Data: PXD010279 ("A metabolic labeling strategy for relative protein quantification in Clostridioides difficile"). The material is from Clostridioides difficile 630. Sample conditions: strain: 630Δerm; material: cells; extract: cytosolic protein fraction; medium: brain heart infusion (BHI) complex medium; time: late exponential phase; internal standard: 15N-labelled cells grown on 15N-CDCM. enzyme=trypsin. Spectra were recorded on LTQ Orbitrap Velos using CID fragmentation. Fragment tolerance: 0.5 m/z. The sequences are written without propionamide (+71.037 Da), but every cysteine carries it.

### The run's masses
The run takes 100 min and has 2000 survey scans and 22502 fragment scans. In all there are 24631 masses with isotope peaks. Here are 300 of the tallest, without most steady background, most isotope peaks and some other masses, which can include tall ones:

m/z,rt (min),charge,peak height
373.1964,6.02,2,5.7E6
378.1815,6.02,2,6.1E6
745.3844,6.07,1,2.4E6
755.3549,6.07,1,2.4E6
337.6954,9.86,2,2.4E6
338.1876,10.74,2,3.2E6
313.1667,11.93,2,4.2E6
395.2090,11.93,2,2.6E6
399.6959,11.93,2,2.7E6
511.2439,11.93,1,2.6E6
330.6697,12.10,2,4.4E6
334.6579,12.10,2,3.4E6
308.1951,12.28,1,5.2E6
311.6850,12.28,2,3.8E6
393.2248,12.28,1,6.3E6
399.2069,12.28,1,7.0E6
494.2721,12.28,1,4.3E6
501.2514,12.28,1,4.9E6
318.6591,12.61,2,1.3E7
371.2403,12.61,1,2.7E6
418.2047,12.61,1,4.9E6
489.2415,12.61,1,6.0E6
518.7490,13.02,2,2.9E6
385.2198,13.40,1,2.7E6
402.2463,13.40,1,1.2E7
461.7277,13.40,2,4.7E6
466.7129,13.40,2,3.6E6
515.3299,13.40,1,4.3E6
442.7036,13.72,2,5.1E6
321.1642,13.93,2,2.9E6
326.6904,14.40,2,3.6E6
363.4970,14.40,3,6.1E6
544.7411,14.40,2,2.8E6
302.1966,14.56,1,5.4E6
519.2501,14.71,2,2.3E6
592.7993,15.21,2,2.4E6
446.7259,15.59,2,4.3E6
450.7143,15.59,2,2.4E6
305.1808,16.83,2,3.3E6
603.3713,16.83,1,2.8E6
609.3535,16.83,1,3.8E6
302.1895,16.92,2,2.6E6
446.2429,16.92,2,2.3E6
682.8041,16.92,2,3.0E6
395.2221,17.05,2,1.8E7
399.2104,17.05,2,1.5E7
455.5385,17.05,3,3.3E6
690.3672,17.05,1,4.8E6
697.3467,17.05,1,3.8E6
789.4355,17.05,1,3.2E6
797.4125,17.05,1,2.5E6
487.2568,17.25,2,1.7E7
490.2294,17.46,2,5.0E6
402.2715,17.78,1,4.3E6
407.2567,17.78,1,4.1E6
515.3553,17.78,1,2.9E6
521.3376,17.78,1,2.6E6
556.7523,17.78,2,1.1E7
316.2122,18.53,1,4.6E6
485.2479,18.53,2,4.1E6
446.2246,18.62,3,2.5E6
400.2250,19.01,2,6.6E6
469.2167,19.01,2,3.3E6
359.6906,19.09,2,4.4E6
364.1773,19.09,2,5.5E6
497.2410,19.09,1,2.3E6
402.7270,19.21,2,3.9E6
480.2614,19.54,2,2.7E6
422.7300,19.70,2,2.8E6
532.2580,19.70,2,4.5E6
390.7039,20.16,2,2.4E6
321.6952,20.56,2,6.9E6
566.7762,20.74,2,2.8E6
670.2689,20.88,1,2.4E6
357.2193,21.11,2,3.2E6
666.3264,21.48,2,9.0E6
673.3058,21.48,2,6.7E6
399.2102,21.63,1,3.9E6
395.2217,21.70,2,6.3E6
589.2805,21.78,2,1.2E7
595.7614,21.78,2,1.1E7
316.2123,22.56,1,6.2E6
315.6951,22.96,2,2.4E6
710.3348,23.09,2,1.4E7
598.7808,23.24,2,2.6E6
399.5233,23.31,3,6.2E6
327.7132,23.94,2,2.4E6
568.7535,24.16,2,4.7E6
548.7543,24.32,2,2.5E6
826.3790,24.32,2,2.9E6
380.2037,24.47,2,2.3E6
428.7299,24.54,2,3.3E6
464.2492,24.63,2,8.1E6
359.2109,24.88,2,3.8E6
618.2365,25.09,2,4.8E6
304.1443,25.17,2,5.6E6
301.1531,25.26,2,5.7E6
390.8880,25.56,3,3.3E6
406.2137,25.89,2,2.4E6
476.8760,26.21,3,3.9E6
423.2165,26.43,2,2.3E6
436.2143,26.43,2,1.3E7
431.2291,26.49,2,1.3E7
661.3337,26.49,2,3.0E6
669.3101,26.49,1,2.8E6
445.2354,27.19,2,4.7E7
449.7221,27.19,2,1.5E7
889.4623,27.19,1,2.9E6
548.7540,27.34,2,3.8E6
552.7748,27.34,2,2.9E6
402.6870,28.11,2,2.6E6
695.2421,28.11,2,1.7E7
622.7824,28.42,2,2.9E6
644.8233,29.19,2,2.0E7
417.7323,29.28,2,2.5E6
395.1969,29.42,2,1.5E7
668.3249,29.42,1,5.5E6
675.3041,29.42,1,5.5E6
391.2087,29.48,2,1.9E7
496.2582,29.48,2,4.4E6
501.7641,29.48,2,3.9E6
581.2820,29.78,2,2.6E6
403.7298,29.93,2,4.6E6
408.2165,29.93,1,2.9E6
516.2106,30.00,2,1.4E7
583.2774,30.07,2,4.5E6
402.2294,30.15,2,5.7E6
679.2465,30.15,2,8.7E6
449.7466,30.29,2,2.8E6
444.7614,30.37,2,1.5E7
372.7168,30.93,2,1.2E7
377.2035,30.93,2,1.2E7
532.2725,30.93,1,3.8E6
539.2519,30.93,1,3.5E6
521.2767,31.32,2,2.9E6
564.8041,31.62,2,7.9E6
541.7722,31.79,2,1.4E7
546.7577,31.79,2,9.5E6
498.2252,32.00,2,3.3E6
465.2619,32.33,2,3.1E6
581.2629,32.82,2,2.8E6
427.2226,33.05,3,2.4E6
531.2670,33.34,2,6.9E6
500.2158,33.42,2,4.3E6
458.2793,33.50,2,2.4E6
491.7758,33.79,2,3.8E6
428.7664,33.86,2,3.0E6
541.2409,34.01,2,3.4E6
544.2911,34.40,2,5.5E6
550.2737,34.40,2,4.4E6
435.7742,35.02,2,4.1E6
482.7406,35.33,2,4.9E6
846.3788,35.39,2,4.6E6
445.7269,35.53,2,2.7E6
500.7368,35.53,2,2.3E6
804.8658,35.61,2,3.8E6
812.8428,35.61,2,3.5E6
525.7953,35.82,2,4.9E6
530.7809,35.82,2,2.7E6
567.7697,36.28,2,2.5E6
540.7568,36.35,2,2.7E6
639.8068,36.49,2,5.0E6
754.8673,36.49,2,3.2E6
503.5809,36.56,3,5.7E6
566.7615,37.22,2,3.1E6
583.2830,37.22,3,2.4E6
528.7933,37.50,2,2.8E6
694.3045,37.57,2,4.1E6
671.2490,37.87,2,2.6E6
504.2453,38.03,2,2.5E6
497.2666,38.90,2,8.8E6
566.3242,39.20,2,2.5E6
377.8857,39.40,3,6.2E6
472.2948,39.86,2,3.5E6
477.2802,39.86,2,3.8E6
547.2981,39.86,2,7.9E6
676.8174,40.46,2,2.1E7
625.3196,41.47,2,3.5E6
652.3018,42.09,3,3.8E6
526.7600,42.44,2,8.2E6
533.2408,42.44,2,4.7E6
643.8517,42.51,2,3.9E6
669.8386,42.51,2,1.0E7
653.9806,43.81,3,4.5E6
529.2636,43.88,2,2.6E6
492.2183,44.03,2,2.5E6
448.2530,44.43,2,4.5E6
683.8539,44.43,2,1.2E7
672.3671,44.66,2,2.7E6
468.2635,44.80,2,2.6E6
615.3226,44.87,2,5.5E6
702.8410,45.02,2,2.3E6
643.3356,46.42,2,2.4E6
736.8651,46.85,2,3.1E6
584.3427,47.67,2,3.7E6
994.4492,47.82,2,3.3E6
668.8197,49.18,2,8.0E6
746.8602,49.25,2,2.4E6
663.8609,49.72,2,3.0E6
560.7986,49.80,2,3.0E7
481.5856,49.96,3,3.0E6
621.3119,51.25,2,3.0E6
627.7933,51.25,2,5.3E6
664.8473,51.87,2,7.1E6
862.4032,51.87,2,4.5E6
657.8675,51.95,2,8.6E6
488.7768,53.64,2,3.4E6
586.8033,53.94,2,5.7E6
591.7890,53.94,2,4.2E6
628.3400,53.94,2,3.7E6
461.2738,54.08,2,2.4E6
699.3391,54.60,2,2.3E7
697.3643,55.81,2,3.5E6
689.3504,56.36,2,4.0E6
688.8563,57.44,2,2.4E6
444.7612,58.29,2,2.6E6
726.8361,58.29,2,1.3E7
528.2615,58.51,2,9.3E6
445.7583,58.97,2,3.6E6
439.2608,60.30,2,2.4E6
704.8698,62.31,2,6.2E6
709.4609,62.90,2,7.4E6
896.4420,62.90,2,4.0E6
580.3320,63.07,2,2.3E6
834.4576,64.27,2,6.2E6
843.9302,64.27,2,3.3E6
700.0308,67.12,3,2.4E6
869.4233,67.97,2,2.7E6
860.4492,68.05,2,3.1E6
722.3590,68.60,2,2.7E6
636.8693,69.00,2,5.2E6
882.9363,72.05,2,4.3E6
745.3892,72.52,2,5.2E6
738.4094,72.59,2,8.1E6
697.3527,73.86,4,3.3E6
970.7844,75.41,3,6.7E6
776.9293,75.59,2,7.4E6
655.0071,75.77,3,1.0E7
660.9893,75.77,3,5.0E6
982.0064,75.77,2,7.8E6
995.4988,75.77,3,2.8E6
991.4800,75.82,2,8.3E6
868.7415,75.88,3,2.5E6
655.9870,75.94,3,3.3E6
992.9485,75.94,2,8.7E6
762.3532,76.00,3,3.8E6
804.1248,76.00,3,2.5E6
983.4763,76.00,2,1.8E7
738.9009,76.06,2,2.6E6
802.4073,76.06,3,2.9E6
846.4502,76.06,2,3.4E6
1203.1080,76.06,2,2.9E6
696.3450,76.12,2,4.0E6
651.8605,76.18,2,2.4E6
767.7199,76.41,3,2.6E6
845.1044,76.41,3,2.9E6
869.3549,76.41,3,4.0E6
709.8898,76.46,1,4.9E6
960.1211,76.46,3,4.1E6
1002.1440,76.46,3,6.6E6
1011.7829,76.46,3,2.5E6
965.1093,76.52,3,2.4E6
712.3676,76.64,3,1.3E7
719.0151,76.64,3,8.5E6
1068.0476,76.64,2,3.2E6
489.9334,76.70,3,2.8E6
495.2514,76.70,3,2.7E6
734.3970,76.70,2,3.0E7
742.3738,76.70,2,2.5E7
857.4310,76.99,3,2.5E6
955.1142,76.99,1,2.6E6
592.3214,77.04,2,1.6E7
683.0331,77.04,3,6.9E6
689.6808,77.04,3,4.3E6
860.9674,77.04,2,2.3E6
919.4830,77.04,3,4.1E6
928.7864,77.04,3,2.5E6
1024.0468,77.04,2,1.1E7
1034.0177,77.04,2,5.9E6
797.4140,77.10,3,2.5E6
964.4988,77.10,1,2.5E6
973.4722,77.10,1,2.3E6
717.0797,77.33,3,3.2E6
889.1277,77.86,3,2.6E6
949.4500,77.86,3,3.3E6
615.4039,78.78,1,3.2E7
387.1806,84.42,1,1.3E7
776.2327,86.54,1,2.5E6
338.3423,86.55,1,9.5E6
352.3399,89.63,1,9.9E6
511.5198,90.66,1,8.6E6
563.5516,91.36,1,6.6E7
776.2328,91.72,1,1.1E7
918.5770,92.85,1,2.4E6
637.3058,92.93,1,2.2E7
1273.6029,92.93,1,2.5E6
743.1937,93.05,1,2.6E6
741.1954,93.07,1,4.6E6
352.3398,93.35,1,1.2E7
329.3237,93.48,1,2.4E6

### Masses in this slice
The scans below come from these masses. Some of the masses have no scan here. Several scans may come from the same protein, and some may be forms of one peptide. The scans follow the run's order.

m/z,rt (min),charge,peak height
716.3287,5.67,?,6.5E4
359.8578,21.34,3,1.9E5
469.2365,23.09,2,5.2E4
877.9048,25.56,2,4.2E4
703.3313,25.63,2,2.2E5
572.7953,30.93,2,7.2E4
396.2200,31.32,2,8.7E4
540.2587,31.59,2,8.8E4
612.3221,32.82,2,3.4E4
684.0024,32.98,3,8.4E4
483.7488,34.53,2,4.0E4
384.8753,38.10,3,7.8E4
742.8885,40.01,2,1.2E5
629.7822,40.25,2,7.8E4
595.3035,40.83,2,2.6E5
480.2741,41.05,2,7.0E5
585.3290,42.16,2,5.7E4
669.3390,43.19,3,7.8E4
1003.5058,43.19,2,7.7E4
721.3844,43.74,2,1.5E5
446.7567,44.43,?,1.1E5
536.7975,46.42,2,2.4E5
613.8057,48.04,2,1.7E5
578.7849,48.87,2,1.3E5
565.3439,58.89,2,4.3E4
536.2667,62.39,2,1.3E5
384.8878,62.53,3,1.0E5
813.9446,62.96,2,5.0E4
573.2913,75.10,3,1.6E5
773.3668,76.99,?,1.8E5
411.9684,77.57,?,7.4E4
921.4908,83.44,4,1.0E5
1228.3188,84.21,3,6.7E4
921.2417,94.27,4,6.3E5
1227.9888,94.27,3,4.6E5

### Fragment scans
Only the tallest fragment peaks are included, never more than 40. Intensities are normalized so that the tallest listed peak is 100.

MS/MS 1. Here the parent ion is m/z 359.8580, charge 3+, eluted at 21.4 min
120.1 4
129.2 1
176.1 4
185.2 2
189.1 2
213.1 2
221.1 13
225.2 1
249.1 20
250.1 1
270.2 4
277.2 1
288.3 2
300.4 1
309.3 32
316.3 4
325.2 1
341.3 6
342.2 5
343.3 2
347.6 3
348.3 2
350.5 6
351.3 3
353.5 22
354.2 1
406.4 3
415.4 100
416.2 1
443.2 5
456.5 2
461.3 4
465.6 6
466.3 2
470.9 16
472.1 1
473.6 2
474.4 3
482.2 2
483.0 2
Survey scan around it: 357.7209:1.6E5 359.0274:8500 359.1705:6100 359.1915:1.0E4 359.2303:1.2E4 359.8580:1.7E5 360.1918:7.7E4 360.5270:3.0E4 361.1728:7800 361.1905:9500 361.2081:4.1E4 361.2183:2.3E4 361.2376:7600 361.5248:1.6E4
Putative peptide: FTPDDKVQK (80%) / something unlisted (20%)
Protein: L,D-TPase catalytic domain-containing protein (CD630_29630, Q184F4), if the peptide is right
Fragment assignments:
ion	m/z
y5++	309.3
y7++	415.4
b2	249.1
b4	461.3
b4-H2O	443.2
a2	221.1

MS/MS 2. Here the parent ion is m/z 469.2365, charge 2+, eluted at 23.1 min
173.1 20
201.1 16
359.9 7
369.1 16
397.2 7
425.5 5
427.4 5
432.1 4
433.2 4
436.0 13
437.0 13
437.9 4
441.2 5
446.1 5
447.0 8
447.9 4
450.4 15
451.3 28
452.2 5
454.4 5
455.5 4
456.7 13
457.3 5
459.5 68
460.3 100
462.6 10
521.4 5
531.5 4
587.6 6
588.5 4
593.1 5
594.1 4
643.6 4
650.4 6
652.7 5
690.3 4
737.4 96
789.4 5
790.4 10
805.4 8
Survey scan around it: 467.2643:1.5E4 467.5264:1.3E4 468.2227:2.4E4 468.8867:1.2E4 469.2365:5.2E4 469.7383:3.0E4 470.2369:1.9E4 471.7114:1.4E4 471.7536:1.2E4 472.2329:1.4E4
Putative peptide: SLSEM(ox)NLK (70%) / something unlisted (30%)
Protein: Solute-binding lipoprotein (CD630_11310, Q18AZ4), if the peptide is right
Fragment assignments:
ion	m/z
y4	521.4
y6	737.4
y6++	369.1
b2	201.1
a2	173.1
parent-H2O++	460.3

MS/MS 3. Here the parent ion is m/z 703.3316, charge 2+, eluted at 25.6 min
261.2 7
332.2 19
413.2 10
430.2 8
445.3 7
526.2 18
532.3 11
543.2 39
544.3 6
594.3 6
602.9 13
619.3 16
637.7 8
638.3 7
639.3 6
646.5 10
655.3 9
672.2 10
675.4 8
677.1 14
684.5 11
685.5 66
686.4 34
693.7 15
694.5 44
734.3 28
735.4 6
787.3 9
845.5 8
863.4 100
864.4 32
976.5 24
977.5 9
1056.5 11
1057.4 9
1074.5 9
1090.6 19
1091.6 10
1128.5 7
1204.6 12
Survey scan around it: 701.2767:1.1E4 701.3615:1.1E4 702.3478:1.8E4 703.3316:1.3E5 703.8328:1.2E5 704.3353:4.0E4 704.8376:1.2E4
Putative peptide: NSNNIEDSSIANK (99%)
Protein: Transcriptional regulator (CD630_28230, Q183R2)
Fragment assignments:
ion	m/z
y2	261.2
y3	332.2
y4	445.3
y5	532.3
y6	619.3
y7	734.3
y8	863.4
y9	976.5
y10	1090.6
y11	1204.6
y11++	602.9
y12++	646.5
b4	430.2
b5	543.2
b6	672.2
b7	787.3
b10	1074.5
y8-H2O	845.5
b4-NH3	413.2
b5-NH3	526.2
b6-NH3	655.3
b10-H2O	1056.5
b11-NH3	1128.5
parent-H2O++	694.5
b5 iso1	544.3
y7 iso1	735.4
y8 iso1	864.4
y9 iso1	977.5
y10 iso1	1091.6

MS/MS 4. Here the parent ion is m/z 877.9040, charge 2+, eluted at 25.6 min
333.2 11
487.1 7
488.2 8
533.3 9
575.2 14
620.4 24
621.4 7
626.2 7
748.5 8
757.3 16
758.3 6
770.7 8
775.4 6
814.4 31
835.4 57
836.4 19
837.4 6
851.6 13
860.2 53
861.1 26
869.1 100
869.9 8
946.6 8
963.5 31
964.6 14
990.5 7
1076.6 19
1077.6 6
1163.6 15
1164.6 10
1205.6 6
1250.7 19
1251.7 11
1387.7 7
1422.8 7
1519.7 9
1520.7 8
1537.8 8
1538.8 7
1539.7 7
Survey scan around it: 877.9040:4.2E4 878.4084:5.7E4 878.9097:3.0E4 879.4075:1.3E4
Putative peptide: QSSSDSSLQSQSSIDAK (99%)
Protein: Solute-binding lipoprotein (CD630_11310, Q18AZ4)
Fragment assignments:
ion	m/z
y3	333.2
y5	533.3
y6	620.4
y7	748.5
y8	835.4
y9	963.5
y10	1076.6
y11	1163.6
y12	1250.7
y15++	770.7
b14	1422.8
b15	1537.8
b5-H2O	487.1
b5-NH3	488.2
b6-NH3	575.2
b8-NH3	775.4
b10-NH3	990.5
b12-NH3	1205.6
b15-H2O	1519.7
parent-H2O++	869.1
y6 iso1	621.4
y8 iso1	836.4
y9 iso1	964.6
y10 iso1	1077.6
y11 iso1	1164.6
y12 iso1	1251.7
b15-H2O iso1	1520.7
b15 iso1	1538.8

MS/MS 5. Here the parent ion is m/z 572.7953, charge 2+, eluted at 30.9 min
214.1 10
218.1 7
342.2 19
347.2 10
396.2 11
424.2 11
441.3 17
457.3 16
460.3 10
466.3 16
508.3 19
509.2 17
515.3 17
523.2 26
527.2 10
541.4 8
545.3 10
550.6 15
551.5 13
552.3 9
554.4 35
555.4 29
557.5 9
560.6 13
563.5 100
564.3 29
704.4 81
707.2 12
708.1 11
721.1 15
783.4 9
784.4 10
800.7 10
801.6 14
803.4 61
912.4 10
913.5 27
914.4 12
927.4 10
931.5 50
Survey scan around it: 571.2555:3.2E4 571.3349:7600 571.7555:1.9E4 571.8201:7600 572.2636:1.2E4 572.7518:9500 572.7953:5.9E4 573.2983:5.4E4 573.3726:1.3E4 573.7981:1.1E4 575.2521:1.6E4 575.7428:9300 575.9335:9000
Putative peptide: VNQVEDLEAK (99%)
Protein: Cell surface protein cwp5 (cwp5, Q183M2)
Fragment assignments:
ion	m/z
y2	218.1
y3	347.2
y4	460.3
y6	704.4
y7	803.4
y8	931.5
y8++	466.3
y9++	523.2
b2	214.1
b3	342.2
b4	441.3
b8	927.4
y8-H2O	913.5
b4-NH3	424.2
parent-H2O++	563.5
y8-H2O iso1	914.4

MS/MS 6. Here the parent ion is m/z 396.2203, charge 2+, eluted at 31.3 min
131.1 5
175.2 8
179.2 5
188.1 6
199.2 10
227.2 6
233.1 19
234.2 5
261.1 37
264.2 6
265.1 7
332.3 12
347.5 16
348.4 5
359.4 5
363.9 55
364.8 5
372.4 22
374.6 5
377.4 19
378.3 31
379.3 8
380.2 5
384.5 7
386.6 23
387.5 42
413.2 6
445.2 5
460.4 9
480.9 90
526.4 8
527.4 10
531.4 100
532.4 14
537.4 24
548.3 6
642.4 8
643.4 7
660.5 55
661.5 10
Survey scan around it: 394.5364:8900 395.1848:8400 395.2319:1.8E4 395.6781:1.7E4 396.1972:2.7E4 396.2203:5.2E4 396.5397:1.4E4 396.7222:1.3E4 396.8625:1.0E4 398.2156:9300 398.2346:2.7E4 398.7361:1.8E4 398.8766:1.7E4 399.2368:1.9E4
Putative peptide: MEAILSK (99%)
Protein: (R)-2-hydroxyisocaproyl-CoA dehydratase beta subunit (hadC, Q5U923)
Fragment assignments:
ion	m/z
y2	234.2
y4	460.4
y5	531.4
y6	660.5
b2	261.1
b3	332.3
b4	445.2
y6-H2O	642.4
a2	233.1
parent-H2O++	387.5
y5 iso1	532.4
y6 iso1	661.5

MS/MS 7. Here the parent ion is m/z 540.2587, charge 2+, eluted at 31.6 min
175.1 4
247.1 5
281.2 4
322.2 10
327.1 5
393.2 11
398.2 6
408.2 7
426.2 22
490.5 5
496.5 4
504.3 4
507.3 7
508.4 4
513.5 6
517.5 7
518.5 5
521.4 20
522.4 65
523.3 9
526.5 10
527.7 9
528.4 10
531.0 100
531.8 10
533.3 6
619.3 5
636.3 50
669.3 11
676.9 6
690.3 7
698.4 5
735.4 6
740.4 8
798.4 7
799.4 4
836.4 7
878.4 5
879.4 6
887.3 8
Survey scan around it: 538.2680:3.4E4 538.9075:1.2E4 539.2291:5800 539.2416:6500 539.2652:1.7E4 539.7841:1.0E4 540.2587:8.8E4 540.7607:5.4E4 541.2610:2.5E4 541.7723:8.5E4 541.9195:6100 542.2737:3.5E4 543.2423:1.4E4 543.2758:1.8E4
Putative peptide: ENTVNEAFR (99%)
Protein: Cell surface protein cwp5 (cwp5, Q183M2)
Fragment assignments:
ion	m/z
y1	175.1
y2	322.2
y3	393.2
y4	522.4
y5	636.3
y6	735.4
y7	836.4
y4-H2O	504.3
y5-NH3	619.3
b3-H2O	327.1
b4-H2O	426.2
b6-H2O	669.3
b7-H2O	740.4
b8-H2O	887.3
parent-H2O++	531.0
y4 iso1	523.3

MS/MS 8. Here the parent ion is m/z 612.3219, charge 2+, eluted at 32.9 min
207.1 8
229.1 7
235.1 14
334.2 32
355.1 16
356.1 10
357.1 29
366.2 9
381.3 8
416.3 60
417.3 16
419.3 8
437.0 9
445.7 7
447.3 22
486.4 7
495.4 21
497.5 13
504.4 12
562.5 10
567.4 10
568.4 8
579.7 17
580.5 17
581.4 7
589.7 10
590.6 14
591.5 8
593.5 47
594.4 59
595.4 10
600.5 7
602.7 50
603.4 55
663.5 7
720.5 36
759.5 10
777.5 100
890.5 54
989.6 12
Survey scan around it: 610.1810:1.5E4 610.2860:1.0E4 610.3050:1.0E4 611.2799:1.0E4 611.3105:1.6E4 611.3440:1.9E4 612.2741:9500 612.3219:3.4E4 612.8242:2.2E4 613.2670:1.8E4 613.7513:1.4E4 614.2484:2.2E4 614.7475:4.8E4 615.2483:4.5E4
Putative peptide: AYVIGGTNSVSR (99%)
Protein: Cell surface protein cwp5 (cwp5, Q183M2)
Fragment assignments:
ion	m/z
y5	562.5
y6	663.5
y7	720.5
y8	777.5
y9	890.5
y9++	445.7
y10	989.6
y10++	495.4
b2	235.1
b3	334.2
b4	447.3
b5	504.4
y9-H2O++	437.0
b5-H2O	486.4
a2	207.1
a4	419.3
b8-NH3 or y8-H2O	759.5
parent-H2O++	603.4

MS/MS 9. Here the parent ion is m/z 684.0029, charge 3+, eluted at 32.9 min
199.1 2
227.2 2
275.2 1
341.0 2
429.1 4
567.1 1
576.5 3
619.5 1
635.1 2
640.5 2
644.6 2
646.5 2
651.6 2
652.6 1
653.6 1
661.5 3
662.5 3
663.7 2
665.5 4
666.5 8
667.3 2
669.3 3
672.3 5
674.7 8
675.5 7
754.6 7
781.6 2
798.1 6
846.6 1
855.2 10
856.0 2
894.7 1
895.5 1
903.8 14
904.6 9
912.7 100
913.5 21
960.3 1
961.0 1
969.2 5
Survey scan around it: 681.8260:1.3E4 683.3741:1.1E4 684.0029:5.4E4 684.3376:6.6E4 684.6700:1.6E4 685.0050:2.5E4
Putative peptide: LIDNSSNSDITNN(deam)GTIDKK (60%) / LIDNSSN(deam)SDITNNGTIDKK (10%) / LIDNSSNSDITN(deam)NGTIDKK (10%) / something unlisted (20%)
These differ only in where the modification sits.
Protein: Cell surface protein cwp5 (cwp5, Q183M2), if the peptide is right
Fragment assignments, assuming the first:
ion	m/z
y6	661.5
y14++	754.6
y15++	798.1
y16++	855.2
y17++	912.7
y18++	969.2
y18+++	646.5
a2	199.1
y17-H2O++ or y17-NH3++	903.8

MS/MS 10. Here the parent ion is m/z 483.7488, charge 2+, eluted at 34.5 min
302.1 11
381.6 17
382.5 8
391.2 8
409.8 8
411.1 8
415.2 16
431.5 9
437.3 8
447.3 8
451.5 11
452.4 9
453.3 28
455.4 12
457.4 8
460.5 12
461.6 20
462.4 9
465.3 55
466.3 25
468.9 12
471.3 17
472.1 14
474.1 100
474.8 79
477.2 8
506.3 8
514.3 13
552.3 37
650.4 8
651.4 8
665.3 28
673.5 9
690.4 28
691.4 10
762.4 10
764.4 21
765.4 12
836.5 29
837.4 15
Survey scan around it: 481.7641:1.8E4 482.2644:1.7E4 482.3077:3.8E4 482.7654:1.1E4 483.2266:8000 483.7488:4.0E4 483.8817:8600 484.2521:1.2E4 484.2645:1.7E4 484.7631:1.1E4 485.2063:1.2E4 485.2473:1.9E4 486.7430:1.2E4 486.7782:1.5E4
Putative peptide: SDVIVYDR (98%)
Protein: uroporphyrinogen-III C-methyltransferase (cobA + hemD, Q180R8)
Fragment assignments:
ion	m/z
y3	453.3
y4	552.3
y5	665.3
y6	764.4
b3	302.1
b4	415.2
b5	514.3
y6 iso1	765.4

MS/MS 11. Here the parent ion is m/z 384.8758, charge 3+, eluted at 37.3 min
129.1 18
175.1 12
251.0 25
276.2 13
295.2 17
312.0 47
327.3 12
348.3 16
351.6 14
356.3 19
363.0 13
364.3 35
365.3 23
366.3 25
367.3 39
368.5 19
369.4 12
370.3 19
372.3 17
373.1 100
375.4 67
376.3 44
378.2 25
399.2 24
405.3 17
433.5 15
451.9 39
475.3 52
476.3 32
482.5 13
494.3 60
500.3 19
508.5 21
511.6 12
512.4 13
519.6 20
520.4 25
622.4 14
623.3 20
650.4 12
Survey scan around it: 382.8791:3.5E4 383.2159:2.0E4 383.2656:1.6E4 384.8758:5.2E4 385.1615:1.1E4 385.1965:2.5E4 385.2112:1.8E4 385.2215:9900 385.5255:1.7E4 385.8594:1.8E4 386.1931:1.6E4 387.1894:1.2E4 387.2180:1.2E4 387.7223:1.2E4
Putative peptide: HLVTTTTHSR (99%)
Protein: DNA gyrase subunit A (gyrA, Q18C90)
Fragment assignments:
ion	m/z
y1	175.1
y3	399.2
y4	500.3
y6++	351.6
y8++	451.9
y9++	508.5
b6++	327.3

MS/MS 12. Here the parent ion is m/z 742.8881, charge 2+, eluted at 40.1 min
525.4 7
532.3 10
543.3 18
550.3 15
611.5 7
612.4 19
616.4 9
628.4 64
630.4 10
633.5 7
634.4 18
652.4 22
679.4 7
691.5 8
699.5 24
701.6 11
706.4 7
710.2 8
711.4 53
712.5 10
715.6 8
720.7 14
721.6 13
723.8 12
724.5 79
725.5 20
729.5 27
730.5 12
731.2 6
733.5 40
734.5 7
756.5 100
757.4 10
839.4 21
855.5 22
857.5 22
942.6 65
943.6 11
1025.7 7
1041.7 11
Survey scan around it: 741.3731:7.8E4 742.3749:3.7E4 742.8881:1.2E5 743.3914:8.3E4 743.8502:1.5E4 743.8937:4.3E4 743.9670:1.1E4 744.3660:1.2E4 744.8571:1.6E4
Putative peptide: GLSDAVSVGAPAAQNK (90%)
Protein: Cell surface protein cwp5 (cwp5, Q183M2)
Fragment assignments:
ion	m/z
y6	628.4
y7	699.5
y8	756.5
y9	855.5
y10	942.6
y11	1041.7
b6	543.3
b7	630.4
b8	729.5
b10	857.5
b12	1025.7
y6-NH3	611.5
b6-H2O	525.4
b7-H2O	612.4
b8-H2O	711.4
b10-H2O	839.4
parent-H2O++	733.5
b8-H2O iso1	712.5
b8 iso1	730.5
y8 iso1	757.4
y10 iso1	943.6

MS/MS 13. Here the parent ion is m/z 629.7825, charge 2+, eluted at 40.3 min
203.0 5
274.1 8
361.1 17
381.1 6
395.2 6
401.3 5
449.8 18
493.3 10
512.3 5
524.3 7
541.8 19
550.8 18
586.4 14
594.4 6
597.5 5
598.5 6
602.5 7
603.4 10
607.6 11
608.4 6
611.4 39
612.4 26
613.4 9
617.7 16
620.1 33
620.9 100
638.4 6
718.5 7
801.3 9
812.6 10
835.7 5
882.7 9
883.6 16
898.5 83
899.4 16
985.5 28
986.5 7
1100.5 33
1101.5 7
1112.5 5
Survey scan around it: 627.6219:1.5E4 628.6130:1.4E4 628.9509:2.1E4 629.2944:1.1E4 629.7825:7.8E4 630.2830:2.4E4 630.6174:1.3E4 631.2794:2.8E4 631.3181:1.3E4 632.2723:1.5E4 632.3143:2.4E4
Putative peptide: SADSPYNEFTK (99%)
Protein: Solute-binding lipoprotein (CD630_11310, Q18AZ4)
Fragment assignments:
ion	m/z
y3	395.2
y4	524.3
y5	638.4
y6	801.3
y6++	401.3
y7	898.5
y7++	449.8
y8	985.5
y8++	493.3
y9	1100.5
y9++	550.8
y10++	586.4
b3	274.1
b4	361.1
b10	1112.5
y9-H2O++	541.8
b6-H2O	603.4
parent-H2O++	620.9
y7 iso1	899.4
y8 iso1	986.5
y9 iso1	1101.5

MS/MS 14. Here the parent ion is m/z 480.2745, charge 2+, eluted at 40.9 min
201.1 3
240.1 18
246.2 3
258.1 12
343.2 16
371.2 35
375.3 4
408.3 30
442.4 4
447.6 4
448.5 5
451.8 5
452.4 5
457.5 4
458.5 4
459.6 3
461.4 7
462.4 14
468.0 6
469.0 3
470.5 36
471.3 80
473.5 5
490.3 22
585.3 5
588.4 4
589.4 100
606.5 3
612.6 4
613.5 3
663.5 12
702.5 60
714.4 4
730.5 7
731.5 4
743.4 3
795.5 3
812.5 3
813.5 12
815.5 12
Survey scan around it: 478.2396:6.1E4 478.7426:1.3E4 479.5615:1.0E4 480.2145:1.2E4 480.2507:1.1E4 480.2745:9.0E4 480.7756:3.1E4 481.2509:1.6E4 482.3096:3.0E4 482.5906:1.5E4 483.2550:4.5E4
Putative peptide: GSLIVDEVK (99%)
Protein: (R)-2-hydroxyisocaproyl-CoA dehydratase beta subunit (hadC, Q5U923)
Fragment assignments:
ion	m/z
y2	246.2
y3	375.3
y4	490.3
y5	589.4
y6	702.5
y7	815.5
y7++	408.3
y8++	451.8
b3	258.1
b4	371.2
b5	470.5
b6	585.3
b7	714.4
b8	813.5
b3-H2O	240.1
b8-H2O	795.5
a5	442.4
parent-H2O++	471.3

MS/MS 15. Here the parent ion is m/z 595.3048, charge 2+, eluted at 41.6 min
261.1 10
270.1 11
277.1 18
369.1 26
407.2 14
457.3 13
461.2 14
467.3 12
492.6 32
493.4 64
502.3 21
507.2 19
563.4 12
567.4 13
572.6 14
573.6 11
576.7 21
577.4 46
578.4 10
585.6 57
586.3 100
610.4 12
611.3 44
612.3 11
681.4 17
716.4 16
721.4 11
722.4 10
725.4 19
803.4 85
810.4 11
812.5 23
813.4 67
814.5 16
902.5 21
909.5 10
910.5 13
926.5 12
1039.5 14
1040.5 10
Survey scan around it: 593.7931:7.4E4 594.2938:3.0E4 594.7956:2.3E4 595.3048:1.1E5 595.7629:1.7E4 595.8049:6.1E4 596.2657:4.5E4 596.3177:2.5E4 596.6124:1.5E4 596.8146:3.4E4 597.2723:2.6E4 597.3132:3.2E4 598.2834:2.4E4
Putative peptide: DATVSDGGLNLK (90%)
Protein: Vancomycin resistance protein, vanW family (CD630_21490, Q185T7)
Fragment assignments:
ion	m/z
y7	716.4
y8	803.4
y9	902.5
y10++	502.3
b3-H2O	270.1
b4-H2O	369.1
parent-H2O++	586.3

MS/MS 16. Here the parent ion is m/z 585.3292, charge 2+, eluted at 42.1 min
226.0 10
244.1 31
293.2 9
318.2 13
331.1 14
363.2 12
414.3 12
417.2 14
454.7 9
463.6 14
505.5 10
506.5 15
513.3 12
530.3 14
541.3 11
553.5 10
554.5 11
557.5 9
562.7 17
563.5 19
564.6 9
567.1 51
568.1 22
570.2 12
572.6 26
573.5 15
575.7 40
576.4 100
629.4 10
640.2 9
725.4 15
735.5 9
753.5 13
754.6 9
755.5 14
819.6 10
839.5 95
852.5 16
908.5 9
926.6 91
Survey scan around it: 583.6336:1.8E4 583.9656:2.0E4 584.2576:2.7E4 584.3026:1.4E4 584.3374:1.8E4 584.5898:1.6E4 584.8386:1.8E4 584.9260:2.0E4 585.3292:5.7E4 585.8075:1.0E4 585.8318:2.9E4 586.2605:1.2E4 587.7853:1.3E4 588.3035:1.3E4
Putative peptide: NESPIVLVGNK (99%)
Protein: Cell surface protein cwp5 (cwp5, Q183M2)
Fragment assignments:
ion	m/z
y3	318.2
y4	417.2
y5	530.3
y6	629.4
y8	839.5
y9	926.6
b2	244.1
b3	331.1
b5	541.3
b6	640.2
b7	753.5
b8	852.5
y5-NH3	513.3
y9-H2O	908.5
b2-H2O	226.0
b7-H2O	735.5
y7-NH3 or a7	725.4
parent-H2O++	576.4

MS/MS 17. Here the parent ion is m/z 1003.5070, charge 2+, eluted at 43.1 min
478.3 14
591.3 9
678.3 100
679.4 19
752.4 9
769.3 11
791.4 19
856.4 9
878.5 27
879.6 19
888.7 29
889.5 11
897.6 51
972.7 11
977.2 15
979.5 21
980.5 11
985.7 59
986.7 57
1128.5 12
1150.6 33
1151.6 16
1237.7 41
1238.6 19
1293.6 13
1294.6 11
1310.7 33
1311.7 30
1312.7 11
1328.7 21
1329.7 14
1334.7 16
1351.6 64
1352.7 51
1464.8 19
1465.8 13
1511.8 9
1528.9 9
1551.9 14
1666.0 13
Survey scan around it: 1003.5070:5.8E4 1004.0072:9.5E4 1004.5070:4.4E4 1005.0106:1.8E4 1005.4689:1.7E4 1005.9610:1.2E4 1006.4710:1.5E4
Putative peptide: LVQNSINSGNTSISLDESK (99%)
Protein: L,D-TPase catalytic domain-containing protein (CD630_29630, Q184F4)
Fragment assignments:
ion	m/z
y4	478.3
y5	591.3
y6	678.3
y7	791.4
y8	878.5
y9	979.5
y11	1150.6
y12	1237.7
y13	1351.6
y14	1464.8
y15	1551.9
y16	1666.0
y17++	897.6
b7	769.3
b8	856.4
b11	1128.5
b13	1328.7
b15	1528.9
y13-NH3	1334.7
b7-NH3	752.4
b13-H2O	1310.7
b15-NH3	1511.8
y6 iso1	679.4
y8 iso1	879.6
y9 iso1	980.5
y11 iso1	1151.6
y12 iso1	1238.6
b13-H2O iso1	1311.7
b13 iso1	1329.7
y13 iso1	1352.7
y14 iso1	1465.8

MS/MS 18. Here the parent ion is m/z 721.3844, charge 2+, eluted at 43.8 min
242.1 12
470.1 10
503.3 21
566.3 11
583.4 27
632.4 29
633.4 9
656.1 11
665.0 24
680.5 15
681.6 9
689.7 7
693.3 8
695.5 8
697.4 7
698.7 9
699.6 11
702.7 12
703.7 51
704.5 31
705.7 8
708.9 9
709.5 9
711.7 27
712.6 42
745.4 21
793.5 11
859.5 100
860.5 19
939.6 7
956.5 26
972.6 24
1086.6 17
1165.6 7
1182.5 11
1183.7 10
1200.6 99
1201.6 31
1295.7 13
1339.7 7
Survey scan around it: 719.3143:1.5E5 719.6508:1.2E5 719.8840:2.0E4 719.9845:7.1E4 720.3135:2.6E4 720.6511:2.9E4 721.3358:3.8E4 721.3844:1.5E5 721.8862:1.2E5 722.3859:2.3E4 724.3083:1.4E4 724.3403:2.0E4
Putative peptide: IQNNINLENEIK (99%)
Protein: uroporphyrinogen-III C-methyltransferase (cobA + hemD, Q180R8)
Fragment assignments:
ion	m/z
y4	503.3
y5	632.4
y6	745.4
y7	859.5
y8	972.6
y9	1086.6
y10	1200.6
y11++	665.0
b2	242.1
b4	470.1
b5	583.4
b6	697.4
b8	939.6
b10	1182.5
b11	1295.7
b5-NH3	566.3
b7-NH3	793.5
b10-NH3	1165.6
parent-H2O++	712.6
y5 iso1	633.4
y7 iso1	860.5
b10 iso1	1183.7
y10 iso1	1201.6

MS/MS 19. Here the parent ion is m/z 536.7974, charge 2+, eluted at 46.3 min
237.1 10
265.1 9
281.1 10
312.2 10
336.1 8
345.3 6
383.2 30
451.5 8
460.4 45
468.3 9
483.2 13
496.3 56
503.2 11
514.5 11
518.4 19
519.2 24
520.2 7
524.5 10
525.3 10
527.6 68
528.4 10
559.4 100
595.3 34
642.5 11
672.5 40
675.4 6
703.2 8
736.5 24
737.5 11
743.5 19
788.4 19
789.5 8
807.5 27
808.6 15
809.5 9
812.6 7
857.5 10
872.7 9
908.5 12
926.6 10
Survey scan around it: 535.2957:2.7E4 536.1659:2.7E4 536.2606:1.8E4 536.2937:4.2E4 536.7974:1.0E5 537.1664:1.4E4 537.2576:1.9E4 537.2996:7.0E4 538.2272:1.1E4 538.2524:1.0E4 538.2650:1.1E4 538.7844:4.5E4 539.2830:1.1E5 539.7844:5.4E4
Putative peptide: EAEALVDVVK (99%)
Protein: L,D-TPase catalytic domain-containing protein (CD630_29630, Q184F4)
Fragment assignments:
ion	m/z
y3	345.3
y4	460.4
y5	559.4
y6	672.5
y7	743.5
y8	872.7
b9	926.6
b3-H2O	312.2
b4-H2O	383.2
b5-H2O	496.3
b6-H2O	595.3
b9-H2O	908.5
parent-H2O++	527.6

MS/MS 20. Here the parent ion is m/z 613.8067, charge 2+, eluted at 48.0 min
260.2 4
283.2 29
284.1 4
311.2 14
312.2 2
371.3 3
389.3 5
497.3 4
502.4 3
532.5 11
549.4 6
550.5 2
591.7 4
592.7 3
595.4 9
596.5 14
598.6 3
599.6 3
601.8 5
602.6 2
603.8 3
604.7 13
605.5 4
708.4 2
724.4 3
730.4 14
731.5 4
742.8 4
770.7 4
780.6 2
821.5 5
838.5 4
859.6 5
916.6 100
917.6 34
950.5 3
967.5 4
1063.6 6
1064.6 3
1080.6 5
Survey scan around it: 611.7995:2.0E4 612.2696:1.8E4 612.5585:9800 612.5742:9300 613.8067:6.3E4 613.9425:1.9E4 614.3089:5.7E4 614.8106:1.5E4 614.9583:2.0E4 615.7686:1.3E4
Putative peptide: YFGENNIEIK (99%)
Protein: 6-phospho-beta-glucosidase, bglA2 (bglA2, Q184T2)
Fragment assignments:
ion	m/z
y2	260.2
y3	389.3
y4	502.4
y6	730.4
y7	859.6
y8	916.6
y9++	532.5
b2	311.2
b4	497.3
b7	838.5
b8	967.5
b9	1080.6
y3-H2O	371.3
b6-NH3	708.4
b7-NH3	821.5
b8-NH3	950.5
a2	283.2
parent-H2O++	604.7
y6 iso1	731.5
y8 iso1	917.6

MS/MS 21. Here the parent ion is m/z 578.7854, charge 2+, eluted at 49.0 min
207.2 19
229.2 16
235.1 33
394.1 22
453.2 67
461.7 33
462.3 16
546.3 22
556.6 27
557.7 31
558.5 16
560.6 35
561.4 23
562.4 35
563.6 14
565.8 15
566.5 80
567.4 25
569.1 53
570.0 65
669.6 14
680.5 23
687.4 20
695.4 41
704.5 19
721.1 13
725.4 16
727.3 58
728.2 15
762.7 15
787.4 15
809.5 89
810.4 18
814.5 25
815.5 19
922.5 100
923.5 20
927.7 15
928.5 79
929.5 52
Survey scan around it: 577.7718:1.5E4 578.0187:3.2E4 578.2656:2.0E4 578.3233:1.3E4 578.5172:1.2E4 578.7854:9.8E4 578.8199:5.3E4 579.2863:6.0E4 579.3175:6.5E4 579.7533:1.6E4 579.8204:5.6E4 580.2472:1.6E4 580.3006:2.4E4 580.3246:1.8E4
Putative peptide: YALNEIYDR (99%)
Protein: 6-phospho-beta-glucosidase, bglA2 (bglA2, Q184T2)
Fragment assignments:
ion	m/z
y3	453.2
y4	566.5
y5	695.4
y6	809.5
y7	922.5
y7++	461.7
b2	235.1
b4	462.3
b6	704.5
b6-NH3	687.4
a2	207.2
parent-H2O++	570.0
y4 iso1	567.4
y6 iso1	810.4
y7 iso1	923.5

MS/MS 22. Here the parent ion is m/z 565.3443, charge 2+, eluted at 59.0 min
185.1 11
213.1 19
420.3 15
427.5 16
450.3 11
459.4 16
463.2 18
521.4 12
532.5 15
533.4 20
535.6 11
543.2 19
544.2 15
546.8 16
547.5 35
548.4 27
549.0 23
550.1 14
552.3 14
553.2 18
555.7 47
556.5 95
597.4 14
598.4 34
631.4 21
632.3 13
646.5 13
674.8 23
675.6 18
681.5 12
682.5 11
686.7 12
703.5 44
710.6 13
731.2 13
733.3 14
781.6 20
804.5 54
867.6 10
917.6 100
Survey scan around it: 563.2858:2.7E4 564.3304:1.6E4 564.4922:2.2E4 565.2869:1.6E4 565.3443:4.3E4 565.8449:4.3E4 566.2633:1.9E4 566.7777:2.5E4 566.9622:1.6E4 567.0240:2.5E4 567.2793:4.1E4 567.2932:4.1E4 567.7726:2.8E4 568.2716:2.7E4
Putative peptide: VLLTGILADSK (99%)
Protein: (R)-2-hydroxyisocaproyl-CoA dehydratase beta subunit (hadC, Q5U923)
Fragment assignments:
ion	m/z
y4	420.3
y5	533.4
y6	646.5
y7	703.5
y8	804.5
y9	917.6
y9++	459.4
b2	213.1
b4	427.5
b6	597.4
b7	710.6
b8	781.6
parent-H2O++	556.5

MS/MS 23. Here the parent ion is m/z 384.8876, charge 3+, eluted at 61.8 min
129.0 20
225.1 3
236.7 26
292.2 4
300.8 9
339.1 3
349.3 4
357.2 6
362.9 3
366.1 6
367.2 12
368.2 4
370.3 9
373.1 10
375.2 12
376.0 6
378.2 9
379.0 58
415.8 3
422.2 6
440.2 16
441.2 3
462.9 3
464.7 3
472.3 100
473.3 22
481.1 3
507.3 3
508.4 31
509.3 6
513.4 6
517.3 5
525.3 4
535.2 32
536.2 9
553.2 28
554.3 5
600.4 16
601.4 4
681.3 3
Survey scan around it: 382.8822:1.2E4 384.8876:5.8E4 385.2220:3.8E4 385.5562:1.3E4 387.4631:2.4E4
Putative peptide: HSNTIKPSIR (99%)
Protein: (R)-2-hydroxyisocaproyl-CoA dehydratase beta subunit (hadC, Q5U923)
Fragment assignments:
ion	m/z
y3	375.2
y4	472.3
y4++	236.7
y5	600.4
y5++	300.8
y9++	508.4
b2	225.1
b3	339.1
b4	440.2
b5	553.2
b6	681.3
b4-H2O	422.2
b5-H2O	535.2
parent-H2O+++	379.0
b4 iso1	441.2
y4 iso1	473.3
b5-H2O iso1	536.2
b5 iso1	554.3
y5 iso1	601.4

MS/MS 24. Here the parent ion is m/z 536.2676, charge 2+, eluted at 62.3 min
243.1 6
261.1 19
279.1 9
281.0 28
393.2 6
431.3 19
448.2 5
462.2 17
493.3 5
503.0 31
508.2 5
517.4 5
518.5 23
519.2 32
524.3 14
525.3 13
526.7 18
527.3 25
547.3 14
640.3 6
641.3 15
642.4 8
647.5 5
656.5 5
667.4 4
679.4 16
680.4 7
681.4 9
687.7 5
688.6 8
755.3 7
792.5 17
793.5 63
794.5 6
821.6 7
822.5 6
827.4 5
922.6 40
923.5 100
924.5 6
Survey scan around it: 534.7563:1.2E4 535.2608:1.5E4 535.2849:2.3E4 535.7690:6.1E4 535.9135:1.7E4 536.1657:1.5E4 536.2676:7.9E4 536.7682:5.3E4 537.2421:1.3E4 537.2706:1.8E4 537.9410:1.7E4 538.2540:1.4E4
Putative peptide: MGKLSYMKN (55%) / something unlisted (45%)
Protein: Ferrous iron transport protein B (feoB1, Q18BZ8), if the peptide is right
Fragment assignments:
ion	m/z
y2	261.1
y6	755.3
b5	517.4
y2-H2O	243.1
y8-NH3	923.5
b7-H2O	793.5
parent-H2O++	527.3
y8-NH3 iso1	924.5

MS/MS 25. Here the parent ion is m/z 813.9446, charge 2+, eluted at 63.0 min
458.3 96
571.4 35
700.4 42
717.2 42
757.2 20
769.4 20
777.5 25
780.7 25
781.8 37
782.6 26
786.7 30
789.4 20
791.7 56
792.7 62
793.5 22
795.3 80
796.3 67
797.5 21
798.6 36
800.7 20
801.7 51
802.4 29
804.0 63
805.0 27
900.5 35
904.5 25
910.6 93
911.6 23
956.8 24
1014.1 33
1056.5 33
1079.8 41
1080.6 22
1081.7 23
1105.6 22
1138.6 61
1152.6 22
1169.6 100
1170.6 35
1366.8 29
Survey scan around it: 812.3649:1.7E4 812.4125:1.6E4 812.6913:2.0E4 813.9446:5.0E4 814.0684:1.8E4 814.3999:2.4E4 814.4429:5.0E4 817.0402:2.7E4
Putative peptide: IM(ox)DLGGNPIEIPTIK (99%)
Protein: uroporphyrinogen-III C-methyltransferase (cobA + hemD, Q180R8)
Fragment assignments:
ion	m/z
y4	458.3
y5	571.4
y6	700.4
y8	910.6
y10	1081.7
y11	1138.6
y13	1366.8
b7	717.2
b10	1056.5
b11	1169.6
y8 iso1	911.6
b11 iso1	1170.6

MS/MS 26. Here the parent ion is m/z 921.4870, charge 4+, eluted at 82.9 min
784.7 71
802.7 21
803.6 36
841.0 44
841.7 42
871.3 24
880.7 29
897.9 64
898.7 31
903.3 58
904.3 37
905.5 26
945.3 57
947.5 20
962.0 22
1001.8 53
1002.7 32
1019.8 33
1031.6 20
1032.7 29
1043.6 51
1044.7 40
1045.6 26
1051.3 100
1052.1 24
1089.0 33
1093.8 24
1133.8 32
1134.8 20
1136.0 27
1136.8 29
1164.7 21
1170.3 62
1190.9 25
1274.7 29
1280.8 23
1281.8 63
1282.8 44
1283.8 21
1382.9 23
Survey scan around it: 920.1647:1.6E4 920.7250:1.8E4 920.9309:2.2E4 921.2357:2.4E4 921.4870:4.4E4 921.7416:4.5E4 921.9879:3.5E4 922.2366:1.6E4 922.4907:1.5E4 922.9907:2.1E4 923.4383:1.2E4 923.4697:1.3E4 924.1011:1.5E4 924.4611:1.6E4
Putative peptide: VLLTGILADSKDILDILEDNN(deam)ISVVADDLAQETR (45%) / VLLTGILADSKDILDILEDN(deam)NISVVADDLAQETR (35%) / something unlisted (20%)
These differ only in where the modification sits.
Protein: (R)-2-hydroxyisocaproyl-CoA dehydratase beta subunit (hadC, Q5U923), if the peptide is right
Fragment assignments, assuming the first:
ion	m/z
y8	947.5
y17++	945.3
y18++	1001.8
b15++	784.7
b16++	841.0
b17++	897.9
b18++	962.0
b19++	1019.8
b22++	1190.9
b24-H2O++	1274.7

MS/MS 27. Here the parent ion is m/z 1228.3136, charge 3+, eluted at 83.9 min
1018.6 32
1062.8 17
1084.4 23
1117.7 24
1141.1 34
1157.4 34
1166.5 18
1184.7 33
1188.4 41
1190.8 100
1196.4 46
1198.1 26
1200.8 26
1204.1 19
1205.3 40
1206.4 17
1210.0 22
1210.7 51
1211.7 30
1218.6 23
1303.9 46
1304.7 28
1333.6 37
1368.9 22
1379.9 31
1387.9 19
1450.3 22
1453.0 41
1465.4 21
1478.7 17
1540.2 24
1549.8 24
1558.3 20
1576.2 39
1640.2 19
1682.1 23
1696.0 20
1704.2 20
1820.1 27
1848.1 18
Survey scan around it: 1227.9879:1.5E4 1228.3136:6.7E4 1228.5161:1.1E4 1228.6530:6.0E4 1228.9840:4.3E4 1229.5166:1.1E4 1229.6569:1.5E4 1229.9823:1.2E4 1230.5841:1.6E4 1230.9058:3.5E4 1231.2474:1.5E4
Putative peptide: VLLTGILADSKDILDILEDN(deam)NISVVADDLAQETR (45%) / VLLTGILADSKDILDILEDNN(deam)ISVVADDLAQETR (20%) / something unlisted (35%)
These differ only in where the modification sits.
Protein: (R)-2-hydroxyisocaproyl-CoA dehydratase beta subunit (hadC, Q5U923), if the peptide is right
Fragment assignments, assuming the first:
ion	m/z
y9	1018.6
y10	1117.7
y12	1303.9
b14	1453.0
b22++	1190.8
b25++	1333.6
b26++	1368.9
b30++	1576.2
b31++	1640.2
y12 iso1	1304.7

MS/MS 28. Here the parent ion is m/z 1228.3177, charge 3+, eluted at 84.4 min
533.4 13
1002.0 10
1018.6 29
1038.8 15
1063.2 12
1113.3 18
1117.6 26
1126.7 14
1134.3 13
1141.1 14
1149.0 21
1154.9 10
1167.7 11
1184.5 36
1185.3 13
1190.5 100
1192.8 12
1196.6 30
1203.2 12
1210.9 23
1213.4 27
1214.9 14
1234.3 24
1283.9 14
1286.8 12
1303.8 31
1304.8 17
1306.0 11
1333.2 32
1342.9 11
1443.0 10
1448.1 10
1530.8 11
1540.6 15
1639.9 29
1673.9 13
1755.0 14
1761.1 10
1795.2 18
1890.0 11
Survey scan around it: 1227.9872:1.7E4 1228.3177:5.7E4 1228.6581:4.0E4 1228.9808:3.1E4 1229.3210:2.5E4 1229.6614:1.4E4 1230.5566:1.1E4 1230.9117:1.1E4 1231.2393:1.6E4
Putative peptide: VLLTGILADSKDILDILEDN(deam)NISVVADDLAQETR (75%) / VLLTGILADSKDILDILEDNN(deam)ISVVADDLAQETR (10%) / something unlisted (15%)
These differ only in where the modification sits.
Protein: (R)-2-hydroxyisocaproyl-CoA dehydratase beta subunit (hadC, Q5U923)
Fragment assignments, assuming the first:
ion	m/z
y4	533.4
y9	1018.6
y10	1117.6
y12	1303.8
y14	1530.8
y16	1761.1
y17	1890.0
y18++	1002.0
y23++	1286.8
b21++	1134.3
b22++	1190.5
b23++	1234.3
b24++	1283.9
b25++	1333.2
b29++	1540.6
b31++	1639.9
b33++	1755.0
y26-H2O++	1443.0
y12 iso1	1304.8

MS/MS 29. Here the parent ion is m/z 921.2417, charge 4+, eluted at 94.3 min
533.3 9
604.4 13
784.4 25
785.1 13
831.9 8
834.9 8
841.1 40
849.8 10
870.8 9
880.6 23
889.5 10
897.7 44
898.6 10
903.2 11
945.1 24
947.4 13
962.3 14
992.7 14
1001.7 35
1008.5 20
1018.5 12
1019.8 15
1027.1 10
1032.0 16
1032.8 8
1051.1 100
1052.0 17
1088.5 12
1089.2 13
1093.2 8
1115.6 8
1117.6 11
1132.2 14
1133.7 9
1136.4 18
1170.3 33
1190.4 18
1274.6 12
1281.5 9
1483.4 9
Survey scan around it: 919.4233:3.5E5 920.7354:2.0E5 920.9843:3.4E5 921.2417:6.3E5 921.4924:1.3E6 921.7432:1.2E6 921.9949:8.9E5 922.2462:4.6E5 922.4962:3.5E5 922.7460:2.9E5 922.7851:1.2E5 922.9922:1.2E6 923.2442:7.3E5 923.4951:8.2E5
Putative peptide: VLLTGILADSKDILDILEDNNISVVADDLAQETR (90%)
Protein: (R)-2-hydroxyisocaproyl-CoA dehydratase beta subunit (hadC, Q5U923)
Fragment assignments:
ion	m/z
y4	533.3
y5	604.4
y8	947.4
y9	1018.5
y10	1117.6
y16++	880.6
y17++	945.1
y18++	1001.7
y20++	1115.6
b15++	784.4
b16++	841.1
b17++	897.7
b18++	962.3
b19++	1019.8
b21++	1133.7
b22++	1190.4
b28++	1483.4
y18-H2O++	992.7

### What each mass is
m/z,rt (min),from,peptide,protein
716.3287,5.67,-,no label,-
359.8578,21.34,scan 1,FTPDDKVQK (uncertain),"L,D-TPase catalytic domain-containing protein (Q184F4), if the peptide is right"
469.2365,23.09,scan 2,SLSEM(ox)NLK (uncertain),"Solute-binding lipoprotein (Q18AZ4), if the peptide is right"
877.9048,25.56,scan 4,QSSSDSSLQSQSSIDAK,Solute-binding lipoprotein (Q18AZ4)
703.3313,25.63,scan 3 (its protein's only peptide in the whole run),NSNNIEDSSIANK,Transcriptional regulator (Q183R2) (rests on one peptide)
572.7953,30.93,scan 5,VNQVEDLEAK,cwp5
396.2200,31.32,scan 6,MEAILSK,hadC
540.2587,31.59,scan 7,ENTVNEAFR,cwp5
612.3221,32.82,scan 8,AYVIGGTNSVSR,cwp5
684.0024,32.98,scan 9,LIDNSSNSDITNN(deam)GTIDKK (uncertain),"cwp5, if the peptide is right"
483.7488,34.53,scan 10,SDVIVYDR,cobA + hemD
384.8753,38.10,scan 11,HLVTTTTHSR,gyrA
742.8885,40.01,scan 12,GLSDAVSVGAPAAQNK,cwp5
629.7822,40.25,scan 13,SADSPYNEFTK,Solute-binding lipoprotein (Q18AZ4)
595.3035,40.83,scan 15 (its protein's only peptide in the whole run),DATVSDGGLNLK,"Vancomycin resistance protein, vanW family (Q185T7) (rests on one peptide)"
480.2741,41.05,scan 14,GSLIVDEVK,hadC
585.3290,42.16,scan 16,NESPIVLVGNK,cwp5
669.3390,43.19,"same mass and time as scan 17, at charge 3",LVQNSINSGNTSISLDESK,"L,D-TPase catalytic domain-containing protein (Q184F4)"
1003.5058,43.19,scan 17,LVQNSINSGNTSISLDESK,"L,D-TPase catalytic domain-containing protein (Q184F4)"
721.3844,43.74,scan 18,IQNNINLENEIK,cobA + hemD
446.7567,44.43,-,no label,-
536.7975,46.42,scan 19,EAEALVDVVK,"L,D-TPase catalytic domain-containing protein (Q184F4)"
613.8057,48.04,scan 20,YFGENNIEIK,bglA2
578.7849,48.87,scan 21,YALNEIYDR,bglA2
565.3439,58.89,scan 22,VLLTGILADSK,hadC
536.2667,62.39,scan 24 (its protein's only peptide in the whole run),MGKLSYMKN (uncertain),"feoB1, if the peptide is right (rests on one peptide)"
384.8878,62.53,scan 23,HSNTIKPSIR,hadC
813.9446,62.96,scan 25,IM(ox)DLGGNPIEIPTIK,cobA + hemD
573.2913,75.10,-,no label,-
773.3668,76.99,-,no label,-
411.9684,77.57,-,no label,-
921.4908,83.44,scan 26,VLLTGILADSKDILDILEDNN(deam)ISVVADDLAQETR (only a guess),"hadC, if the peptide is right"
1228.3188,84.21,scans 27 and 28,VLLTGILADSKDILDILEDN(deam)NISVVADDLAQETR (site uncertain),hadC
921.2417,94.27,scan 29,VLLTGILADSKDILDILEDNNISVVADDLAQETR,hadC
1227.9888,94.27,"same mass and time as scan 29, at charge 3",VLLTGILADSKDILDILEDNNISVVADDLAQETR,hadC

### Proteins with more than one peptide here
- Scans 4 and 13: 2 peptides of Solute-binding lipoprotein (CD630_11310, Q18AZ4). These scans cover residues 27-43 and 132-142 of its 571 residues. Scan 2 may belong here too.
- Scans 5, 7, 8, 12 and 16: 5 peptides of Cell surface protein cwp5 (cwp5, Q183M2). These scans cover residues 165-180, 207-218, 281-291, 359-367 and 483-492 of its 525 residues. Scan 9 may belong here too.
- Scans 6, 14, 22, 23, 28 and 29: 5 peptides of (R)-2-hydroxyisocaproyl-CoA dehydratase beta subunit (hadC, Q5U923). These scans cover residues 1-7, 184-193, 232-265 and 302-310 of its 375 residues. Scans 26 and 27 may belong here too.
- Scans 10, 18 and 25: 3 peptides of uroporphyrinogen-III C-methyltransferase (cobA + hemD, Q180R8). These scans cover residues 29-36, 271-285 and 289-300 of its 499 residues.
- Scans 17 and 19: 2 peptides of L,D-TPase catalytic domain-containing protein (CD630_29630, Q184F4). These scans cover residues 187-205 and 315-324 of its 469 residues. Scan 1 may belong here too.
- Scans 20 and 21: 2 peptides of 6-phospho-beta-glucosidase, bglA2 (bglA2, Q184T2). These scans cover residues 285-294 and 359-367 of its 477 residues.